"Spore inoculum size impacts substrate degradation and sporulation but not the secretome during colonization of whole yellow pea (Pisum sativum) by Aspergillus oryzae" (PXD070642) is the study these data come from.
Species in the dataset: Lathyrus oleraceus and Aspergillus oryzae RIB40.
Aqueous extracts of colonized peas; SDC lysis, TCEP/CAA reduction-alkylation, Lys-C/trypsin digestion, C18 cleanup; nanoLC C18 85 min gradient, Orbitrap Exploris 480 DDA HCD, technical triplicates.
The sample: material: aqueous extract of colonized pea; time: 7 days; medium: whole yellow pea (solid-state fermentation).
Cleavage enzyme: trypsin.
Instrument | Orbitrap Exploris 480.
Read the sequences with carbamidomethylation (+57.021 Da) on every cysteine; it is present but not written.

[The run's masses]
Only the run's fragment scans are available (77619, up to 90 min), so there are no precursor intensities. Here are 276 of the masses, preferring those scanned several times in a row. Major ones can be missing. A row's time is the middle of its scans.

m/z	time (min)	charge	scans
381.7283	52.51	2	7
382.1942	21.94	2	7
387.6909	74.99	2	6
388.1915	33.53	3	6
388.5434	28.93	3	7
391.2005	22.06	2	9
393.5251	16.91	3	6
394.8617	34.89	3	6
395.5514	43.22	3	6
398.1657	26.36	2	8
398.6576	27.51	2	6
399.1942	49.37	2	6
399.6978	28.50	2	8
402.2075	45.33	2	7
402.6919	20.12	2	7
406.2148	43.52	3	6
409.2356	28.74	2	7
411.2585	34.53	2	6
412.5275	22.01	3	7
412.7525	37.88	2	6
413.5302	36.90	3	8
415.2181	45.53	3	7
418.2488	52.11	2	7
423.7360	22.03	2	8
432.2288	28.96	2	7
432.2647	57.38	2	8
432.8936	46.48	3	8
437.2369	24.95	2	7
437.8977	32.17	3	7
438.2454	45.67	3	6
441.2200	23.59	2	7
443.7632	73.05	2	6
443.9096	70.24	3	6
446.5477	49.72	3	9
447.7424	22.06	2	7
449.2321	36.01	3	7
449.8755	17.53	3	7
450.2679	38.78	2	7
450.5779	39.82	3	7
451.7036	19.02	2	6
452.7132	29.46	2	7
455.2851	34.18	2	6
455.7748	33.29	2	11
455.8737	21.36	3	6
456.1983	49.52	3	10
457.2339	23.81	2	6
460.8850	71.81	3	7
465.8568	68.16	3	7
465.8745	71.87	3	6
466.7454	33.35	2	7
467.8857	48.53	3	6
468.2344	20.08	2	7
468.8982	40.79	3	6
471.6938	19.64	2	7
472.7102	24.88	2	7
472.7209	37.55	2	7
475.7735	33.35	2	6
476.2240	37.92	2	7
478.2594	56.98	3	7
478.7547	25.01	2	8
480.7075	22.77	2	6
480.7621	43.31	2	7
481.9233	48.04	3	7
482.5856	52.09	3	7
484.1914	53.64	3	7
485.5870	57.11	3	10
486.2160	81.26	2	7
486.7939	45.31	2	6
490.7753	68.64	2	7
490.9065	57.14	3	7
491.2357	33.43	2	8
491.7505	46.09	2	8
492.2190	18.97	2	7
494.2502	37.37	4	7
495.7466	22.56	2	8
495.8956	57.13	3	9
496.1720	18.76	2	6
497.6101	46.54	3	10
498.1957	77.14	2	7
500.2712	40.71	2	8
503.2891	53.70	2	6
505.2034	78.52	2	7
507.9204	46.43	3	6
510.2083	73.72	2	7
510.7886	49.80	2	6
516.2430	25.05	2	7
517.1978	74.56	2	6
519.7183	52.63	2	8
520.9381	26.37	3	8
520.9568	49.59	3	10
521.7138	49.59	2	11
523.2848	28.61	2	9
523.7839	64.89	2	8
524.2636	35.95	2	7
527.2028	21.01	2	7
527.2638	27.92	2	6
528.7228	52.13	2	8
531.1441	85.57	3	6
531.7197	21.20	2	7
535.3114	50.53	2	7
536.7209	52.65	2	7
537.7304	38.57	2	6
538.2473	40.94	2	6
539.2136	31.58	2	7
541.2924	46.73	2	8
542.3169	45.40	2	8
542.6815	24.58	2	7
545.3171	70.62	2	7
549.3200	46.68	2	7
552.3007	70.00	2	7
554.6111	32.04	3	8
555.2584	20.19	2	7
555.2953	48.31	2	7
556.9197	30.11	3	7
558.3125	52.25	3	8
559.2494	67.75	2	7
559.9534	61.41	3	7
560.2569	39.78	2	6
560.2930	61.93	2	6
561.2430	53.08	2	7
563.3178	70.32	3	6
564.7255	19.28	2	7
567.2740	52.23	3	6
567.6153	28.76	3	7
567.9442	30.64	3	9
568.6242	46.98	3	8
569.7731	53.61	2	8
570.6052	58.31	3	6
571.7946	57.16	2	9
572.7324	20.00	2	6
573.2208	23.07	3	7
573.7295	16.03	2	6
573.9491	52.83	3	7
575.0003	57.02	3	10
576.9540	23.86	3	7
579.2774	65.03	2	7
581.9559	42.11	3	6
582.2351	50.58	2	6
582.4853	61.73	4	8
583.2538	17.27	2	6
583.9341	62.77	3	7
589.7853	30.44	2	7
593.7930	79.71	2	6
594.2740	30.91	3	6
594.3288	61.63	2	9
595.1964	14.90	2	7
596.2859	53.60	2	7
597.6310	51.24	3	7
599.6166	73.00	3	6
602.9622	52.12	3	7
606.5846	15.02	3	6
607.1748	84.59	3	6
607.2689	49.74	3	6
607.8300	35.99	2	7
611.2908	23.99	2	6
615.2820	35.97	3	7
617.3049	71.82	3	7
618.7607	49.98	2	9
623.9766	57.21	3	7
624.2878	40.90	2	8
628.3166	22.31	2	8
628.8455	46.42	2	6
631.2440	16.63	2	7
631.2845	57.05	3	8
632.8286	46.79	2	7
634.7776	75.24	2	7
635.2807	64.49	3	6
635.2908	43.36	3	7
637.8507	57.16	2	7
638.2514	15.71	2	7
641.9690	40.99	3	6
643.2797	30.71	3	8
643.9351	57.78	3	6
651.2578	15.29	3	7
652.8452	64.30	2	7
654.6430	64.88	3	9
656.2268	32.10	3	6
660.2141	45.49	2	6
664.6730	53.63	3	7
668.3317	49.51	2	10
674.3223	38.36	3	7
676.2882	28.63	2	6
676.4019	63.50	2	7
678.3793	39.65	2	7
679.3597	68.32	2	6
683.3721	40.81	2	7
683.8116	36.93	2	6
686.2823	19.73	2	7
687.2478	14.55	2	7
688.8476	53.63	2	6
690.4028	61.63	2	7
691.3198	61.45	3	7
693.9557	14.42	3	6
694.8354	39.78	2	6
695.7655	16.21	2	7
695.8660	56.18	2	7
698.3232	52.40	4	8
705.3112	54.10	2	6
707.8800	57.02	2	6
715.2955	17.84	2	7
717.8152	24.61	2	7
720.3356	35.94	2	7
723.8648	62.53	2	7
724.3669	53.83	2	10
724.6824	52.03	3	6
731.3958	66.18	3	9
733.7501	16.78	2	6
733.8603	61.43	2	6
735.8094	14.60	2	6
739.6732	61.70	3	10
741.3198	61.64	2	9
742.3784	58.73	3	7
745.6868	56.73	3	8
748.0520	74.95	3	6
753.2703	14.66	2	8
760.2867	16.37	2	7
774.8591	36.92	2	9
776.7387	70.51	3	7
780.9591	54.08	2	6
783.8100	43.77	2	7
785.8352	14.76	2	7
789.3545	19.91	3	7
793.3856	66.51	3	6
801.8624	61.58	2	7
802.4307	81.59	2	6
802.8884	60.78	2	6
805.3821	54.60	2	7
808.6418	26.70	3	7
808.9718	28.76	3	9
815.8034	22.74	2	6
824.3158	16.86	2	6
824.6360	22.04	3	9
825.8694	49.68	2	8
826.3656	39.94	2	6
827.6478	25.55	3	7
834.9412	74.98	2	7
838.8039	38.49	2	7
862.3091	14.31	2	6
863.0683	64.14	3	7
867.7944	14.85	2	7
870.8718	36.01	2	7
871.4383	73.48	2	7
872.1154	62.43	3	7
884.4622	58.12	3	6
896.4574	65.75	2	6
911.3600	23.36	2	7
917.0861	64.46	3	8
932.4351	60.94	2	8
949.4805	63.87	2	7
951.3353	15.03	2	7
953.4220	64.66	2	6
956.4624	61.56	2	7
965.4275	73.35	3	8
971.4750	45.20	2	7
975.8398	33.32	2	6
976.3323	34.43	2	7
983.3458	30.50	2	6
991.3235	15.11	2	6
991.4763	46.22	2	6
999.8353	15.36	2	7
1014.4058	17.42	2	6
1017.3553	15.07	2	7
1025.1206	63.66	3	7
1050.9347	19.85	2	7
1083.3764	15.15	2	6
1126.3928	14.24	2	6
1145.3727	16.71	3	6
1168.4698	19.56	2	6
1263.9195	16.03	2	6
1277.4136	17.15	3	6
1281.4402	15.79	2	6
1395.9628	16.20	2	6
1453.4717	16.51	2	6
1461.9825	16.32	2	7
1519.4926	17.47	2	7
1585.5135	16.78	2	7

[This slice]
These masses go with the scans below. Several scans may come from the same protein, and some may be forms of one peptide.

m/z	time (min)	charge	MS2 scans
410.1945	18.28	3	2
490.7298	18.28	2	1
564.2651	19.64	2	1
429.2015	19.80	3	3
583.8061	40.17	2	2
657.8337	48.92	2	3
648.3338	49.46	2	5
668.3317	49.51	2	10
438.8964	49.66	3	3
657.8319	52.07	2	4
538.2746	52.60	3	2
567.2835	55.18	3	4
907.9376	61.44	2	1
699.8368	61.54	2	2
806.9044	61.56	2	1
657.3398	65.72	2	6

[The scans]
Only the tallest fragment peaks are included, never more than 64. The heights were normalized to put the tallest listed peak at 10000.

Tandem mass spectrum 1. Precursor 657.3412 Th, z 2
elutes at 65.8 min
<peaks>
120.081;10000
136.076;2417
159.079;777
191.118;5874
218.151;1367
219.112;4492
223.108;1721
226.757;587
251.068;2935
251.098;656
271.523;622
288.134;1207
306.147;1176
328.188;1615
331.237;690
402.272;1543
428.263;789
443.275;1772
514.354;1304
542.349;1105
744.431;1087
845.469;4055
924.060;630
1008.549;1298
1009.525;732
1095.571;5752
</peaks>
Leading candidate: FASYTNDIALAK
Posterior probability: 99%
Explained peaks: 120.081 Imm-F, 136.076 Imm-Y, 159.079 AS internal, 191.118 a2, 218.151 y2, 219.112 b2, 288.134 b3-H2O, 306.147 b3, 331.237 y3, 402.272 y4, 744.431 y7, 845.469 y8, 1008.549 y9, 1095.571 y10

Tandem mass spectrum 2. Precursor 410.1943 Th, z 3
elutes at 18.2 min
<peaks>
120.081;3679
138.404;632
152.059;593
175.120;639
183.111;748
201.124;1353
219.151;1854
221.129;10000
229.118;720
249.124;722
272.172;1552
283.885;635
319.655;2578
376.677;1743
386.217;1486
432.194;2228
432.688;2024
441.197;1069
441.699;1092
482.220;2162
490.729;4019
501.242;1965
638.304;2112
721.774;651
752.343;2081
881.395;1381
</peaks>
Leading candidate: TFVENHDNPR
Posterior probability: 99%
Explained peaks: 120.081 Imm-F, 175.120 y1, 201.124 VE-CO internal, 221.129 a2, 229.118 VE internal, 249.124 b2, 272.172 y2, 319.655 y5++, 376.677 y6++, 386.217 y3, 432.194 y7-H2O++, 432.688 y7-NH3++, 441.197 y7++, 441.699 y7++ M+1, 482.220 y8-NH3++, 490.729 y8++, 501.242 y4, 638.304 y5, 752.343 y6, 881.395 y7

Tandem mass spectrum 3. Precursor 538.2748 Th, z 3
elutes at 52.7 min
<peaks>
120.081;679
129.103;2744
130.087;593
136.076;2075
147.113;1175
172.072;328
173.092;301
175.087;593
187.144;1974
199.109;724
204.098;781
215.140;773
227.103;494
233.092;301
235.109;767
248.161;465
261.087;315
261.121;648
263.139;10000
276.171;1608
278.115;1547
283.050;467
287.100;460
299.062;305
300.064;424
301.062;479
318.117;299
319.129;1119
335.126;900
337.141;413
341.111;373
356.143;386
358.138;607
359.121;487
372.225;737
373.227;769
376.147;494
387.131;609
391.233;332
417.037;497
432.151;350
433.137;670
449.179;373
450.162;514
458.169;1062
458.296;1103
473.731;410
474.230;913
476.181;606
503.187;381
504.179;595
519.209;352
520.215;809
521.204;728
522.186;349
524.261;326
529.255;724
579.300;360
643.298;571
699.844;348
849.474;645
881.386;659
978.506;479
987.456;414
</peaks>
Leading candidate: TLLGTFVENHDNPR
Posterior probability: 30%
Explained peaks: 120.081 Imm-F, 187.144 a2, 215.140 b2, 643.298 y11++, 699.844 y12++, 881.386 y7

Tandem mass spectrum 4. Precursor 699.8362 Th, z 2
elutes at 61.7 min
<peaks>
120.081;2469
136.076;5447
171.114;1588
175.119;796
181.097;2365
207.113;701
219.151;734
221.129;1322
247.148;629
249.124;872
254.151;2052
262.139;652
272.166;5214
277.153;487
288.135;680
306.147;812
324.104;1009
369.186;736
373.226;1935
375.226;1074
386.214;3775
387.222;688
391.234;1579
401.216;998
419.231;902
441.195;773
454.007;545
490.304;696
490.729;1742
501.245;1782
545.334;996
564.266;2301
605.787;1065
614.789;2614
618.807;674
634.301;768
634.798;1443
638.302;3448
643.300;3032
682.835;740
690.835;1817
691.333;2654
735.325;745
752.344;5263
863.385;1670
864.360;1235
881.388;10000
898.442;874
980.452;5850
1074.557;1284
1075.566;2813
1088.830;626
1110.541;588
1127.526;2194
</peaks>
Against scan 2, the neutral mass is about 170.10 Da heavier. Recurring here: that scan's y1, y3, y4, y5, y6, y7, y7++ and y8++. Shifted by that mass: scan 2's b2 to 419.231 (b4 here).
Leading candidate: LGTFVENHDNPR
Posterior probability: 99%
Explained peaks: 120.081 Imm-F, 171.114 b2, 175.119 y1, 221.129 TF-CO internal, 249.124 TF internal, 254.151 b3-H2O, 272.166 b3, 288.135 GTF-H2O internal, 306.147 GTF internal, 369.186 y3-NH3, 386.214 y3, 391.234 a4, 401.216 b4-H2O, 419.231 b4, 441.195 y7++, 490.729 y8++, 501.245 y4, 564.266 b10++, 605.787 y10-H2O++, 614.789 y10++, 634.301 y11-H2O++, 638.302 y5, 643.300 y11++, 690.835 precursor-H2O++, 691.333 precursor-NH3++, 735.325 y6-NH3, 752.344 y6, 863.385 y7-H2O, 864.360 y7-NH3, 881.388 y7, 898.442 b8, 980.452 y8, 1127.526 b10

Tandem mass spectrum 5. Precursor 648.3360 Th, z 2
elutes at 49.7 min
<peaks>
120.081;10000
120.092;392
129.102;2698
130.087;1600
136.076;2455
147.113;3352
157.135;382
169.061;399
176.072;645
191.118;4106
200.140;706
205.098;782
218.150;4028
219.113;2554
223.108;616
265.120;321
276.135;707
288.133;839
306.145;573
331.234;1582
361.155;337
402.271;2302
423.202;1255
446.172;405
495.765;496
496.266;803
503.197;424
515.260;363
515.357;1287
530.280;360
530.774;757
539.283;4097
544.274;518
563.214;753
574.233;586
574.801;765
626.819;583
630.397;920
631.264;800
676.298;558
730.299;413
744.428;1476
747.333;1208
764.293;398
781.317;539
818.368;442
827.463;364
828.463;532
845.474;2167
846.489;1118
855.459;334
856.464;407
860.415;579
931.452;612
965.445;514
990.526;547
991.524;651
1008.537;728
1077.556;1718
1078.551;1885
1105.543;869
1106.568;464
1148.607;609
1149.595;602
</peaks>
Compared with scan 1, the neutral mass is about 18.01 Da lighter. Shared peaks include that scan's b2, y2, y3, y4, y7, y8 and y9. Moved by the same mass: that scan's b3 to 288.133, y10 to 1077.556.
Leading candidate: FAS[-18.0106]YTNDIALAK
Posterior probability: 65%
Competing matches: FASYT[-18.0106]NDIALAK (confidence 10%)
Explained peaks for the first candidate: 120.081 Imm-F, 129.102 y1-H2O, 130.087 y1-NH3, 136.076 Imm-Y, 147.113 y1, 191.118 a2, 200.140 y2-H2O, 218.150 y2, 219.113 b2, 265.120 YT internal, 288.133 b3, 331.234 y3, 402.271 y4, 495.765 y9-H2O++, 515.357 y5, 530.280 y10-H2O++, 530.774 y10-NH3++, 539.283 y10++, 574.801 y11++, 744.428 y7, 764.293 b7-NH3, 781.317 b7, 827.463 y8-H2O, 845.474 y8, 965.445 b9, 990.526 y9-H2O, 991.524 y9-H2O M+1, 1008.537 y9, 1077.556 y10, 1078.551 y10 M+1, 1148.607 y11

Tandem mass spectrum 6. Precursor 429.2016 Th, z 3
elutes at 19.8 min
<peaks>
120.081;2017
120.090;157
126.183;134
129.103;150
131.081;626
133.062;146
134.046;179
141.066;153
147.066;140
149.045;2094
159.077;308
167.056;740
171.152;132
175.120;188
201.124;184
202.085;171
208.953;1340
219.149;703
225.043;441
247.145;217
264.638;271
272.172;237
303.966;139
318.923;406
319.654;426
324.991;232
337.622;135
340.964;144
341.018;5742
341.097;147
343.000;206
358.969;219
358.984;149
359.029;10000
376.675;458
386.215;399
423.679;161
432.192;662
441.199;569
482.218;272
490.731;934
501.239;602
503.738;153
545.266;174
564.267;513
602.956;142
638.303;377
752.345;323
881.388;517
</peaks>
Compared with scan 2, the neutral mass is about 57.02 Da heavier. Shared peaks include scan 2's y4, y5, y5++, y6, y6++, y7, y7++ and y8++.
Leading candidate: GTFVENHDNPR
Posterior probability: 99%
Explained peaks: 120.081 Imm-F, 131.081 a2, 141.066 b2-H2O, 159.077 b2, 175.120 y1, 272.172 y2, 319.654 y5++, 376.675 y6++, 386.215 y3, 432.192 y7-H2O++, 441.199 y7++, 482.218 y8-NH3++, 490.731 y8++, 501.239 y4, 564.267 y9++, 638.303 y5, 752.345 y6, 881.388 y7

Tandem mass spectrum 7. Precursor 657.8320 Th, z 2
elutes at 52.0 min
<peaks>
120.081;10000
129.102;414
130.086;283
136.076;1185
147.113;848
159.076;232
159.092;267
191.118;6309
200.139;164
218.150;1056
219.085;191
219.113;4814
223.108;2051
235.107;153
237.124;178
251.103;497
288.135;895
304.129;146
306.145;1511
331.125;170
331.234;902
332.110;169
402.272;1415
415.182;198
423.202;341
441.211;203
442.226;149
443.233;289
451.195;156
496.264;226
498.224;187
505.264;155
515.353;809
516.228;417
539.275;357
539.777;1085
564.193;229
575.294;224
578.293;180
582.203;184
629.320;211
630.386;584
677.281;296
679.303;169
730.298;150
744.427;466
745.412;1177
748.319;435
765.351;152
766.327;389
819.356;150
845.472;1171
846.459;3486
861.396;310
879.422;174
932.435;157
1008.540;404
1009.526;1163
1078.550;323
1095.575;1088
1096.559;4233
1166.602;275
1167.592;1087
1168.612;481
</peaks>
Against scan 1, this peptide measures about 0.98 Da heavier. The peaks in common include that scan's b2, b3, y2, y3 and y4. Moved by the same mass: scan 1's y7 to 745.412, y8 to 846.459, y9 to 1009.526, y10 to 1096.559.
Leading candidate: FASYTN[+0.9840]DIALAK
Posterior probability: 98%
Explained peaks: 120.081 Imm-F, 129.102 y1-H2O, 130.086 y1-NH3, 136.076 Imm-Y, 147.113 y1, 159.076 AS internal, 191.118 a2, 200.139 y2-H2O, 218.150 y2, 219.113 b2, 223.108 SY-CO internal, 251.103 SY internal, 288.135 b3-H2O, 306.145 b3, 331.234 y3, 332.110 TN[+0.9840]D internal, 402.272 y4, 415.182 N[+0.9840]DIA internal, 451.195 b4-H2O, 496.264 y9-H2O++, 505.264 y9++, 515.353 y5, 539.777 y10-H2O++, 575.294 y11-H2O++, 630.386 y6, 745.412 y7, 846.459 y8, 1009.526 y9, 1078.550 y10-H2O, 1096.559 y10, 1167.592 y11

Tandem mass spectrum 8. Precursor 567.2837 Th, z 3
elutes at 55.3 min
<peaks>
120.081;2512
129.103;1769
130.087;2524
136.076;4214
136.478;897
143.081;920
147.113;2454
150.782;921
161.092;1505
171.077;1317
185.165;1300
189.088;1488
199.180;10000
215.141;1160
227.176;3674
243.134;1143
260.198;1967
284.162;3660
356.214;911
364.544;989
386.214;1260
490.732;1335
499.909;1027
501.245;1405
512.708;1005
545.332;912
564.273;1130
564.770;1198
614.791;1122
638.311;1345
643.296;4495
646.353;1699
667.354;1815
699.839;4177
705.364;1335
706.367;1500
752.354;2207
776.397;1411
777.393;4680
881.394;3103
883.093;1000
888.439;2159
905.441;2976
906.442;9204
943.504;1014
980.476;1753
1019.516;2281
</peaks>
Against scan 4, the neutral mass is about 301.17 Da heavier. Recurring here: scan 4's y3, y4, y5, y6, y7, y8++, y10++ and y11++.
Leading candidate: STLLGTFVENHDNPR
Posterior probability: 99%
Explained peaks: 120.081 Imm-F, 161.092 a2, 171.077 b2-H2O, 189.088 b2, 284.162 b3-H2O, 386.214 y3, 490.732 y8++, 501.245 y4, 564.273 y9++, 564.770 y9++ M+1, 614.791 y10++, 638.311 y5, 643.296 y11++, 699.839 y12++, 752.354 y6, 881.394 y7

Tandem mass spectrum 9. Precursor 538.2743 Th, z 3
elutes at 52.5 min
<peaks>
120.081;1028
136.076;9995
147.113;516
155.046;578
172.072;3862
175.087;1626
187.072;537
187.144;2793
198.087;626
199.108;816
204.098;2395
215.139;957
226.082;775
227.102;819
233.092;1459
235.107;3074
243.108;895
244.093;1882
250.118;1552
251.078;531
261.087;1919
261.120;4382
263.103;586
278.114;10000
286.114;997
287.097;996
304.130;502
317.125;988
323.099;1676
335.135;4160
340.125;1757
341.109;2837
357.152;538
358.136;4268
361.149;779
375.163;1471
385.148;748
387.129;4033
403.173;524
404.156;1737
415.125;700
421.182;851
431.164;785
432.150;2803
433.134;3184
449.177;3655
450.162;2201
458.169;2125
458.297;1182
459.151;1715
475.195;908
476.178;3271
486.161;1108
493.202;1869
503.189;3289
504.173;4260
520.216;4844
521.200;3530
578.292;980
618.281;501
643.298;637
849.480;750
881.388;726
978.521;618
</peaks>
Leading candidate: TLLGTFVENHDNPR
Posterior probability: 30%
Explained peaks: 120.081 Imm-F, 187.144 a2, 215.139 b2, 643.298 y11++, 881.388 y7

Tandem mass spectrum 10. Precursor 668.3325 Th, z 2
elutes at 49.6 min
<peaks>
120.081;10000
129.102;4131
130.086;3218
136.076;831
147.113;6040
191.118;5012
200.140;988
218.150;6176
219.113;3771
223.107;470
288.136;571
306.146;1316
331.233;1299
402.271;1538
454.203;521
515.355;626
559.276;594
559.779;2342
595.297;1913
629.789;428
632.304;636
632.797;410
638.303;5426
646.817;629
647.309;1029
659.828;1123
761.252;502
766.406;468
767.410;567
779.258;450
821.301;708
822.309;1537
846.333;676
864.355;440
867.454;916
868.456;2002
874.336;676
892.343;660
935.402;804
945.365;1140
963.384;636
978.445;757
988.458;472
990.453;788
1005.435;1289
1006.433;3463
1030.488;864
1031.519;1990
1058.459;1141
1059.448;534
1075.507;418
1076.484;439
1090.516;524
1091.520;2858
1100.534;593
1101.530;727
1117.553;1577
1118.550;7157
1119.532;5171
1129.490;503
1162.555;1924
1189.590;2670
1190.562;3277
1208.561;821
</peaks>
Against scan 1, the neutral mass is about 21.98 Da heavier. The peaks in common include that scan's b2, b3, y2, y3 and y4. Shifted by that mass: scan 1's y7 to 766.406, y8 to 867.454, y10 to 1117.553.
Leading candidate: FASYTNDIALAK and a sodium ion in place of a proton (+21.982 Da), position not fixed by the fragments
Posterior probability: 90%
Explained peaks: 120.081 Imm-F, 129.102 y1-H2O, 130.086 y1-NH3, 136.076 Imm-Y, 147.113 y1, 191.118 a2, 200.140 y2-H2O, 218.150 y2, 219.113 b2, 288.136 b3-H2O, 306.146 b3, 331.233 y3, 402.271 y4, 515.355 y5, 559.276 y10++, 766.406 y7, 821.301 b7, 867.454 y8, 1005.435 b9, 1117.553 y10

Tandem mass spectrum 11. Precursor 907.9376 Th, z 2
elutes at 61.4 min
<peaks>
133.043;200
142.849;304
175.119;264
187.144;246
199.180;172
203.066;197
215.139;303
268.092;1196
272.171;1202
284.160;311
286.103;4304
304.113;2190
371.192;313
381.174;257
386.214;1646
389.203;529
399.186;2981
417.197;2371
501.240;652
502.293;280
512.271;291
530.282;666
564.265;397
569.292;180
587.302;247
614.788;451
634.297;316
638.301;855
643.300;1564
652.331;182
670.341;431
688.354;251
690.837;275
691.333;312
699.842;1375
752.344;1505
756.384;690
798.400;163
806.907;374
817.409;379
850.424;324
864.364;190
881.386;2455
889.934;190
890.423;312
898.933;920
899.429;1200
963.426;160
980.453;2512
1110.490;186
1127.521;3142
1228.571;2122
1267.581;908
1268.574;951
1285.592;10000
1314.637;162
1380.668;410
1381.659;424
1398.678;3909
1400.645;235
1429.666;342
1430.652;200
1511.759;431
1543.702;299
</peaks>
Relative to scan 8, this peptide measures about 115.03 Da heavier. Shared peaks include scan 8's y4, y5, y6, y7, y9++, y10++, y11++ and y12++. Moved by the same mass: scan 8's b2 to 304.113 (b3 here).
Leading candidate: DSTLLGTFVENHDNPR
Posterior probability: 99%
Explained peaks: 175.119 y1, 187.144 TL-CO internal, 203.066 b2, 215.139 TL internal, 272.171 y2, 286.103 b3-H2O, 304.113 b3, 386.214 y3, 389.203 a4, 399.186 b4-H2O, 417.197 b4, 501.240 y4, 512.271 b5-H2O, 530.282 b5, 564.265 y9++, 569.292 b6-H2O, 587.302 b6, 614.788 y10++, 634.297 y11-H2O++, 638.301 y5, 643.300 y11++, 670.341 b7-H2O, 688.354 b7, 690.837 y12-H2O++, 691.333 y12-NH3++, 699.842 y12++, 752.344 y6, 756.384 y13++, 798.400 y14-NH3++, 806.907 y14++, 817.409 b8-H2O, 850.424 y15++, 864.364 y7-NH3, 881.386 y7, 898.933 precursor-H2O++, 899.429 precursor-NH3++, 963.426 y8-NH3, 980.453 y8, 1110.490 y9-NH3, 1127.521 y9, 1228.571 y10, 1267.581 y11-H2O, 1268.574 y11-NH3, 1285.592 y11, 1314.637 b12, 1380.668 y12-H2O, 1381.659 y12-NH3, 1398.678 y12, 1429.666 b13, 1511.759 y13, 1543.702 b14

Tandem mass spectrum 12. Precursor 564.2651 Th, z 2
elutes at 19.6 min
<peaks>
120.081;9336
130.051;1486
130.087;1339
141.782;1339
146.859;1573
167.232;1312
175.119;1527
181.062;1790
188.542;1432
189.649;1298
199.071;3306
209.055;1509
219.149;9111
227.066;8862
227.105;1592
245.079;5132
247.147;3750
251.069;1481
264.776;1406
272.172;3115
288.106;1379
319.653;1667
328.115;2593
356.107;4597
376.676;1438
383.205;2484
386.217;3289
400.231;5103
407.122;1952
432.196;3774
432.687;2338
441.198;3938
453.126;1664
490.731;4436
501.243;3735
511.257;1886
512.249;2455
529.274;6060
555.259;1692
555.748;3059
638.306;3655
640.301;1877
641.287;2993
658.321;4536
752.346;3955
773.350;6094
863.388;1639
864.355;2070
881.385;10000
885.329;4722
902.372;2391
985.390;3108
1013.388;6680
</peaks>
Compared with scan 2, this peptide measures about 101.05 Da lighter. Shared peaks include that scan's y4, y5, y5++, y6, y6++, y7, y7++ and y8++.
Leading candidate: FVENHDNPR
Posterior probability: 99%
Explained peaks: 120.081 Imm-F, 175.119 y1, 219.149 a2, 247.147 b2, 272.172 y2, 319.653 y5++, 376.676 y6++, 386.217 y3, 432.196 y7-H2O++, 432.687 y7-NH3++, 441.198 y7++, 490.731 y8++, 501.243 y4, 555.259 precursor-H2O++, 555.748 precursor-NH3++, 638.306 y5, 752.346 y6, 863.388 y7-H2O, 864.355 y7-NH3, 881.385 y7

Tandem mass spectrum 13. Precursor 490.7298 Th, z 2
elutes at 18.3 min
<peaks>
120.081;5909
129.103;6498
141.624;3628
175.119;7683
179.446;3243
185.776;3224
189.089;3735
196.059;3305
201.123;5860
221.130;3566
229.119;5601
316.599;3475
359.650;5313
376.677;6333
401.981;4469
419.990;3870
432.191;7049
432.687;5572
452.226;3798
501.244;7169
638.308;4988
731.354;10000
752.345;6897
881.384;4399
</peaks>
Relative to scan 12, this peptide measures about 147.07 Da lighter. Shared peaks include scan 12's y1, y4, y5, y6, y6++ and y7.
Leading candidate: VENHDNPR
Posterior probability: 99%
Explained peaks: 175.119 y1, 201.123 a2, 229.119 b2, 376.677 y6++, 432.191 y7-H2O++, 432.687 y7-NH3++, 501.244 y4, 638.308 y5, 752.345 y6, 881.384 y7

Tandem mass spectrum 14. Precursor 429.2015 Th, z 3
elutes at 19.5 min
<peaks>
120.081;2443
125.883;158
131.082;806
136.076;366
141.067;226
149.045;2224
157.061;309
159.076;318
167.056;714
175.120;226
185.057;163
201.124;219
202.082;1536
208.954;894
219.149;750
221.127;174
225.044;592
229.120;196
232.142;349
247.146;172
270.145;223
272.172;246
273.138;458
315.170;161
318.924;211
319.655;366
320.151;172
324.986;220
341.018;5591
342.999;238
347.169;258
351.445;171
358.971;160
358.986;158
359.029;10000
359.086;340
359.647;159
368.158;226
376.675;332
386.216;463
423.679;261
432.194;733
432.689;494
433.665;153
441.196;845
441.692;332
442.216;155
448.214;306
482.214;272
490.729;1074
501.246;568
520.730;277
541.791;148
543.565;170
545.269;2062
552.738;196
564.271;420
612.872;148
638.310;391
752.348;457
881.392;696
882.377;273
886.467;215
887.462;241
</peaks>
Same precursor as scan 6 and at about the same time. The peaks in common include that scan's y5, y5++, y6, y6++, y7, y7++, y8++ and y9++.
Leading candidate: GTFVENHDNPR
Posterior probability: 99%
Explained peaks: 120.081 Imm-F, 131.082 a2, 141.067 b2-H2O, 159.076 b2, 175.120 y1, 272.172 y2, 319.655 y5++, 368.158 y6-NH3++, 376.675 y6++, 386.216 y3, 432.194 y7-H2O++, 432.689 y7-NH3++, 441.196 y7++, 441.692 b8-H2O++, 482.214 y8-NH3++, 490.729 y8++, 501.246 y4, 564.271 y9++, 638.310 y5, 752.348 y6, 881.392 y7, 882.377 b8-H2O

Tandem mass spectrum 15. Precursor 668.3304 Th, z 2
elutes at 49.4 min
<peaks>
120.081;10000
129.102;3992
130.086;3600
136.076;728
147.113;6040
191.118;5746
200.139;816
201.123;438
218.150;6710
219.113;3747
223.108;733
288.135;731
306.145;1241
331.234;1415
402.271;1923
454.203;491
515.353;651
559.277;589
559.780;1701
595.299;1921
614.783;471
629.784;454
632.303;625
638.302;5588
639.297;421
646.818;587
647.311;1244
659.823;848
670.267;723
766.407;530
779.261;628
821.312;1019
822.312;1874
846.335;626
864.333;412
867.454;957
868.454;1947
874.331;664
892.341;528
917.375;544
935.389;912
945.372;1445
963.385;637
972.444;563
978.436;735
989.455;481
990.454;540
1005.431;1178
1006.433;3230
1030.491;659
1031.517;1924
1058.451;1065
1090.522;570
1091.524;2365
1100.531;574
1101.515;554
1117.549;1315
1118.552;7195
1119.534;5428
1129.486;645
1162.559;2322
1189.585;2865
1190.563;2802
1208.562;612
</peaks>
Same precursor as scan 10 and at about the same time. Recurring here: that scan's y2, y3, y4, y5, y7, y8, y10 and y10++.
Leading candidate: FASYTNDIALAK + a sodium ion in place of a proton (+21.982 Da) (site open)
Posterior probability: 90%
Explained peaks: 120.081 Imm-F, 129.102 y1-H2O, 130.086 y1-NH3, 136.076 Imm-Y, 147.113 y1, 191.118 a2, 200.139 y2-H2O, 201.123 y2-NH3, 218.150 y2, 219.113 b2, 288.135 b3-H2O, 306.145 b3, 331.234 y3, 402.271 y4, 515.353 y5, 559.277 y10++, 659.823 precursor-NH3++, 766.407 y7, 821.312 b7, 867.454 y8, 1005.431 b9, 1100.531 y10-NH3, 1117.549 y10

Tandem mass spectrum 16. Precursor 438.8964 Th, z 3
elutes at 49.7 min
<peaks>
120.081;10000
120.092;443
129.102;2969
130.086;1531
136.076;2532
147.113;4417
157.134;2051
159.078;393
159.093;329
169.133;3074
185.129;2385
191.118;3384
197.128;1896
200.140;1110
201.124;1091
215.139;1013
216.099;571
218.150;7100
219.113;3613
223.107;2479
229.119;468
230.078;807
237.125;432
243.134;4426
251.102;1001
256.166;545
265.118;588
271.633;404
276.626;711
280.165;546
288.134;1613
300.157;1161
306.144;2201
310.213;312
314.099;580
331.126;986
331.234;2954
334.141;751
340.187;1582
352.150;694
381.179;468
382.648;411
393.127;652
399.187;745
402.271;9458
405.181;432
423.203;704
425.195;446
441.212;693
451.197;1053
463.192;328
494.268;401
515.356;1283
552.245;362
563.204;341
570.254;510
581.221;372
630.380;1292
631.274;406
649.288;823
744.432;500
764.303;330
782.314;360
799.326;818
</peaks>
Leading candidate: FASYTNDIALAK as its M+1 isotope
Posterior probability: 99%
Explained peaks: 120.081 Imm-F, 129.102 y1-H2O, 130.086 y1-NH3, 136.076 Imm-Y, 147.113 y1, 157.134 IA-CO internal, 159.078 AS internal, 185.129 IA internal, 191.118 a2, 200.140 y2-H2O, 201.124 y2-NH3, 216.099 TN internal, 218.150 y2, 219.113 b2, 223.107 SY-CO internal, 229.119 DI internal, 230.078 ND internal, 237.125 YT-CO internal, 251.102 SY internal, 256.166 ALA internal, 265.118 YT internal, 288.134 b3-H2O, 300.157 DIA internal, 306.144 b3, 331.126 TND internal, 331.234 y3, 334.141 SYT-H2O internal, 352.150 SYT internal, 402.271 y4, 451.197 b4-H2O, 515.356 y5, 552.245 b5-H2O, 570.254 b5, 630.380 y6, 799.326 b7

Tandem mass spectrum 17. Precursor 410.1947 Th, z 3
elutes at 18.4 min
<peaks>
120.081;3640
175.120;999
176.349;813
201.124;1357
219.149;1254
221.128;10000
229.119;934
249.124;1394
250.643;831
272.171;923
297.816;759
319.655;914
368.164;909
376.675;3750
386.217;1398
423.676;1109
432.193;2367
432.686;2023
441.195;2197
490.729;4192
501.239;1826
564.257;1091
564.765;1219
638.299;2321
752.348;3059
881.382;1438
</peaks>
Same precursor as scan 2 and at about the same time. Shared peaks include scan 2's y4, y5, y5++, y6, y6++, y7, y7++ and y8++.
Leading candidate: TFVENHDNPR
Posterior probability: 99%
Explained peaks: 120.081 Imm-F, 175.120 y1, 201.124 VE-CO internal, 221.128 a2, 229.119 VE internal, 249.124 b2, 272.171 y2, 319.655 y5++, 368.164 y6-NH3++, 376.675 y6++, 386.217 y3, 432.193 y7-H2O++, 432.686 y7-NH3++, 441.195 y7++, 490.729 y8++, 501.239 y4, 564.257 y9++, 638.299 y5, 752.348 y6, 881.382 y7

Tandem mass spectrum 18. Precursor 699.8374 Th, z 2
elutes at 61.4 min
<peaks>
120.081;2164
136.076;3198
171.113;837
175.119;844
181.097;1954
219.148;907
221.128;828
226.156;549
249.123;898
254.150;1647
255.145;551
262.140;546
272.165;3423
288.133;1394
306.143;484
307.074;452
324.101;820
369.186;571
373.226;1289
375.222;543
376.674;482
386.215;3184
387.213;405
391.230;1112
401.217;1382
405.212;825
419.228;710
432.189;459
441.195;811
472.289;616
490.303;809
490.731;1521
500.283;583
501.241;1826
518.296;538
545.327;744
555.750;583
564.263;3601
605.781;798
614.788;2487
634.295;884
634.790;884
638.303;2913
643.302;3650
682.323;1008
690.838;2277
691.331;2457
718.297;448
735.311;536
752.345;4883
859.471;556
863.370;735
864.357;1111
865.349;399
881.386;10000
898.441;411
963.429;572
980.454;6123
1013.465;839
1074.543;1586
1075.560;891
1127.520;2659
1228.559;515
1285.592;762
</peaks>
The same precursor as scan 4 and at about the same time. The peaks in common include that scan's y5, y6, y7, y7++, y8, y8++, y10++ and y11++.
Leading candidate: LGTFVENHDNPR
Posterior probability: 99%
Explained peaks: 120.081 Imm-F, 171.113 b2, 175.119 y1, 221.128 TF-CO internal, 249.123 TF internal, 254.150 b3-H2O, 255.145 y2-NH3, 272.165 b3, 288.133 GTF-H2O internal, 306.143 GTF internal, 369.186 y3-NH3, 376.674 y6++, 386.215 y3, 401.217 b4-H2O, 405.212 GTFV internal, 419.228 b4, 432.189 y7-H2O++, 441.195 y7++, 490.303 a5, 490.731 y8++, 500.283 b5-H2O, 501.241 y4, 518.296 b5, 555.750 b10-NH3++, 564.263 b10++, 605.781 y10-H2O++, 614.788 y10++, 634.295 y11-H2O++, 634.790 y11-NH3++, 638.303 y5, 643.302 y11++, 690.838 precursor-H2O++, 691.331 precursor-NH3++, 735.311 y6-NH3, 752.345 y6, 863.370 y7-H2O, 864.357 y7-NH3, 881.386 y7, 898.441 b8, 963.429 y8-NH3, 980.454 y8, 1013.465 b9, 1127.520 b10, 1228.559 y10, 1285.592 y11

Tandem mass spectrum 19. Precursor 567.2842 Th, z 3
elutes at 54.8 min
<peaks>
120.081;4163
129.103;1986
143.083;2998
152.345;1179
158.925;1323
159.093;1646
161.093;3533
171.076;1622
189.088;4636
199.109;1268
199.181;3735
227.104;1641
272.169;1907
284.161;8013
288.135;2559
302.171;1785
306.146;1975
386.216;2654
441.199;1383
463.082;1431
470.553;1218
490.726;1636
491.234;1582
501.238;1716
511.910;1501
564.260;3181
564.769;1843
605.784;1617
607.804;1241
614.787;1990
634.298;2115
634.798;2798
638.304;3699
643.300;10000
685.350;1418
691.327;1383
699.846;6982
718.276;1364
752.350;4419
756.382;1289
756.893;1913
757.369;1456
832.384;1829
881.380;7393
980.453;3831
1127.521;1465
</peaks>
Same precursor as scan 8 and at about the same time. Recurring here: that scan's y5, y6, y7, y8++, y9++, y10++, y11++ and y12++.
Leading candidate: STLLGTFVENHDNPR
Posterior probability: 99%
Explained peaks: 120.081 Imm-F, 161.093 a2, 171.076 b2-H2O, 189.088 b2, 272.169 y2, 284.161 b3-H2O, 288.135 GTF-H2O internal, 302.171 b3, 306.146 GTF internal, 386.216 y3, 441.199 y7++, 490.726 y8++, 501.238 y4, 564.260 y9++, 605.784 y10-H2O++, 614.787 y10++, 634.298 y11-H2O++, 634.798 y11-NH3++, 638.304 y5, 643.300 y11++, 691.327 y12-NH3++, 699.846 y12++, 752.350 y6, 756.382 y13++, 881.380 y7, 980.453 y8, 1127.521 y9

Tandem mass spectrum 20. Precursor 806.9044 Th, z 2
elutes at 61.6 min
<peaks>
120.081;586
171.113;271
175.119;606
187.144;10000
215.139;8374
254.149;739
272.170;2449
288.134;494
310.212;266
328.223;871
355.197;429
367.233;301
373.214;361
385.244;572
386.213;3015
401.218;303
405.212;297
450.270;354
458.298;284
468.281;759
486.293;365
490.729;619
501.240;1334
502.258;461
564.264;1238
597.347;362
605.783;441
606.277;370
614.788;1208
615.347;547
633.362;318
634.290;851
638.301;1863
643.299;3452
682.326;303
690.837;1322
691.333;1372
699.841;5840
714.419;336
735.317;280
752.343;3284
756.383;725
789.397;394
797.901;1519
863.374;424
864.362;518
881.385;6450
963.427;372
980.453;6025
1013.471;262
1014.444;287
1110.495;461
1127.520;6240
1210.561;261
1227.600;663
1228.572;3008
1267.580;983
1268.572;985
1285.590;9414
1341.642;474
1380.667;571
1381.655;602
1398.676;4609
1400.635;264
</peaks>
Relative to scan 8, the neutral mass is about 87.04 Da lighter. The peaks in common include scan 8's y5, y6, y7, y8++, y9++, y10++, y11++ and y12++.
Leading candidate: TLLGTFVENHDNPR
Posterior probability: 99%
Explained peaks: 120.081 Imm-F, 171.113 LG internal, 175.119 y1, 187.144 a2, 215.139 b2, 272.170 y2, 310.212 b3-H2O, 328.223 b3, 367.233 b4-H2O, 385.244 b4, 386.213 y3, 405.212 GTFV internal, 458.298 a5, 468.281 b5-H2O, 486.293 b5, 490.729 y8++, 501.240 y4, 564.264 y9++, 606.277 y10-NH3++, 614.788 y10++, 615.347 b6-H2O, 633.362 b6, 634.290 y11-H2O++, 638.301 y5, 643.299 y11++, 690.837 y12-H2O++, 691.333 y12-NH3++, 699.841 y12++, 714.419 b7-H2O, 735.317 y6-NH3, 752.343 y6, 756.383 y13++, 797.901 precursor-H2O++, 863.374 y7-H2O, 864.362 y7-NH3, 881.385 y7, 963.427 y8-NH3, 980.453 y8, 1110.495 y9-NH3, 1127.520 y9, 1227.600 b11, 1228.572 y10, 1267.580 y11-H2O, 1268.572 y11-NH3, 1285.590 y11, 1341.642 b12, 1380.667 y12-H2O, 1381.655 y12-NH3, 1398.676 y12

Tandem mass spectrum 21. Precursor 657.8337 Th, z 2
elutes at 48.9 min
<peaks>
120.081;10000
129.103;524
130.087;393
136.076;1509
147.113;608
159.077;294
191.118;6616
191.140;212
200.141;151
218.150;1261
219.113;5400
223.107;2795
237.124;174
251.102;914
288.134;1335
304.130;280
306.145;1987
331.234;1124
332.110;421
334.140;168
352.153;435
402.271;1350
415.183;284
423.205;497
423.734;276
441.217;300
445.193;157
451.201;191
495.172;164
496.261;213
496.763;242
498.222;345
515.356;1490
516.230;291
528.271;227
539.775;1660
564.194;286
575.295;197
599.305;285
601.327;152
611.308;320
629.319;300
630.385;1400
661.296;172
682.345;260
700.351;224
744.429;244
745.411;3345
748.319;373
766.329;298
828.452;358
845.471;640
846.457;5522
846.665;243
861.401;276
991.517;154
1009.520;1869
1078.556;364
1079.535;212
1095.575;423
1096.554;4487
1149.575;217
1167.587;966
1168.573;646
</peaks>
The same precursor as scan 7, but 3 min earlier. The peaks in common include that scan's y4, y5, y6, y7, y8, y9, y10 and y11.
Leading candidate: FASYTN[+0.9840]DIALAK
Posterior probability: 99%
Explained peaks: 120.081 Imm-F, 129.103 y1-H2O, 130.087 y1-NH3, 136.076 Imm-Y, 147.113 y1, 159.077 AS internal, 191.118 a2, 200.141 y2-H2O, 218.150 y2, 219.113 b2, 223.107 SY-CO internal, 251.102 SY internal, 288.134 b3-H2O, 306.145 b3, 331.234 y3, 332.110 TN[+0.9840]D internal, 334.140 SYT-H2O internal, 352.153 SYT internal, 402.271 y4, 415.183 N[+0.9840]DIA internal, 423.734 y8++, 445.193 TN[+0.9840]DI internal, 451.201 b4-H2O, 495.172 YTN[+0.9840]D internal, 496.261 y9-H2O++, 496.763 y9-H2O++ M+1, 515.356 y5, 539.775 y10-H2O++, 575.295 y11-H2O++, 630.385 y6, 745.411 y7, 828.452 y8-H2O, 846.457 y8, 991.517 y9-H2O, 1009.520 y9, 1079.535 y10-NH3, 1096.554 y10, 1149.575 y11-H2O, 1167.587 y11

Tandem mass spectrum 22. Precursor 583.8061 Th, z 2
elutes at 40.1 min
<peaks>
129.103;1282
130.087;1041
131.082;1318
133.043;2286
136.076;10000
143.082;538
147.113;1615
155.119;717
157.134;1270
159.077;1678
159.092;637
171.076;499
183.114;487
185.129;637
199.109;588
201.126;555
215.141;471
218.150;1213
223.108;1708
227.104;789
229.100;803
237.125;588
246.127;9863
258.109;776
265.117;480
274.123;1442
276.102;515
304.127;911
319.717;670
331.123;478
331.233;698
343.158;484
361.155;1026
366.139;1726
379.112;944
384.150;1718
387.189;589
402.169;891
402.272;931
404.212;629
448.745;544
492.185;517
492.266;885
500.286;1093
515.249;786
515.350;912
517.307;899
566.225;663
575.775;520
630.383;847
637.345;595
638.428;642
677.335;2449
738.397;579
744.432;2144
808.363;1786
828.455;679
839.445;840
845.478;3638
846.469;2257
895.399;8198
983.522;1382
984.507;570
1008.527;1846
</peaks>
Against scan 1, the neutral mass is about 147.07 Da lighter. Recurring here: that scan's y2, y3, y4, y7, y8 and y9. Moved by the same mass: that scan's b3 to 159.077 (b2 here).
Leading candidate: ASYTNDIALAK
Posterior probability: 99%
Explained peaks: 129.103 y1-H2O, 130.087 y1-NH3, 131.082 a2, 136.076 Imm-Y, 147.113 y1, 159.077 b2, 201.126 y2-NH3, 218.150 y2, 304.127 b3-H2O, 331.123 TND internal, 331.233 y3, 402.272 y4, 515.350 y5, 630.383 y6, 744.432 y7, 828.455 y8-NH3, 845.478 y8, 1008.527 y9

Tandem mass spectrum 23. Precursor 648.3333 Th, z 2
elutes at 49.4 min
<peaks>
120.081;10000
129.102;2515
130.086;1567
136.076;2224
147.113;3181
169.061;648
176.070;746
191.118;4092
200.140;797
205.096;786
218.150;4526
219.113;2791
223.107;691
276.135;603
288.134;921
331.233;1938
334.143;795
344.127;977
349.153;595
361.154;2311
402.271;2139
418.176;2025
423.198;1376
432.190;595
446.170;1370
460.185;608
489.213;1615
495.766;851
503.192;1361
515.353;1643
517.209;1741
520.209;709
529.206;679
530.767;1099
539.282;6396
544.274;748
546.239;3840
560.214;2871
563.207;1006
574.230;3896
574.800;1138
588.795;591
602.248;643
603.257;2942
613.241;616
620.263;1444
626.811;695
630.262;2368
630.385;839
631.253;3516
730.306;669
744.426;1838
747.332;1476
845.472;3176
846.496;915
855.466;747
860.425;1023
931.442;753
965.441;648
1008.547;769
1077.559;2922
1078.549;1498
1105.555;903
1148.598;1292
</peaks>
Against scan 1, this peptide measures about 18.02 Da lighter. The peaks in common include that scan's b2, y2, y3, y4, y7 and y8. Shifted by that mass: scan 1's b3 to 288.134, y10 to 1077.559.
Leading candidate: FAS[-18.0106]YTNDIALAK
Posterior probability: 90%
Explained peaks: 120.081 Imm-F, 129.102 y1-H2O, 130.086 y1-NH3, 136.076 Imm-Y, 147.113 y1, 191.118 a2, 200.140 y2-H2O, 218.150 y2, 219.113 b2, 288.134 b3, 331.233 y3, 402.271 y4, 495.766 y9-H2O++, 515.353 y5, 530.767 y10-NH3++, 539.282 y10++, 574.800 y11++, 630.385 y6, 744.426 y7, 845.472 y8, 965.441 b9, 1077.559 y10, 1148.598 y11

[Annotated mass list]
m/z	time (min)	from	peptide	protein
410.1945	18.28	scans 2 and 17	TFVENHDNPR	amy3 (or a close relative)
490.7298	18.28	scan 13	VENHDNPR	amy3 (or a close relative)
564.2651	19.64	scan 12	FVENHDNPR	amy3 (or a close relative)
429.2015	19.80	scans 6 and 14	GTFVENHDNPR	amy3 (or a close relative)
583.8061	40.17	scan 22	ASYTNDIALAK	amy3 (or a close relative)
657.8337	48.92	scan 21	FASYTN[+0.9840]DIALAK	amy3 (or a close relative)
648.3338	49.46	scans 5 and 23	FAS[-18.0106]YTNDIALAK	amy3 (or a close relative)
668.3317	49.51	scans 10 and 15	FASYTNDIALAK + a sodium ion in place of a proton (+21.982 Da) (site open)	amy3 (or a close relative)
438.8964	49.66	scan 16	FASYTNDIALAK as its M+1 isotope	amy3 (or a close relative)
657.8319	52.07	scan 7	FASYTN[+0.9840]DIALAK	amy3 (or a close relative)
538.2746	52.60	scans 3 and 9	TLLGTFVENHDNPR (only a guess)	amy3 (or a close relative), if the peptide is right
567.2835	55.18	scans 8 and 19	STLLGTFVENHDNPR	amy3 (or a close relative)
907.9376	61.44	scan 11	DSTLLGTFVENHDNPR	amy3 (or a close relative)
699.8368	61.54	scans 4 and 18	LGTFVENHDNPR	amy3 (or a close relative)
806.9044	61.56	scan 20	TLLGTFVENHDNPR	amy3 (or a close relative)
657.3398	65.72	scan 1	FASYTNDIALAK	amy3 (or a close relative)

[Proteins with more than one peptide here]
- Scans 1, 2, 4, 6, 7, 8, 10, 11, 12, 13, 14, 15, 16, 17, 18, 19, 20, 21, 22 and 23: 10 peptides of Alpha-amylase A type-3 (amy3, P0C1B4). These scans cover residues 306-333 of its 499 residues. Each could also come from a close relative. Scans 3, 5 and 9 may belong here too.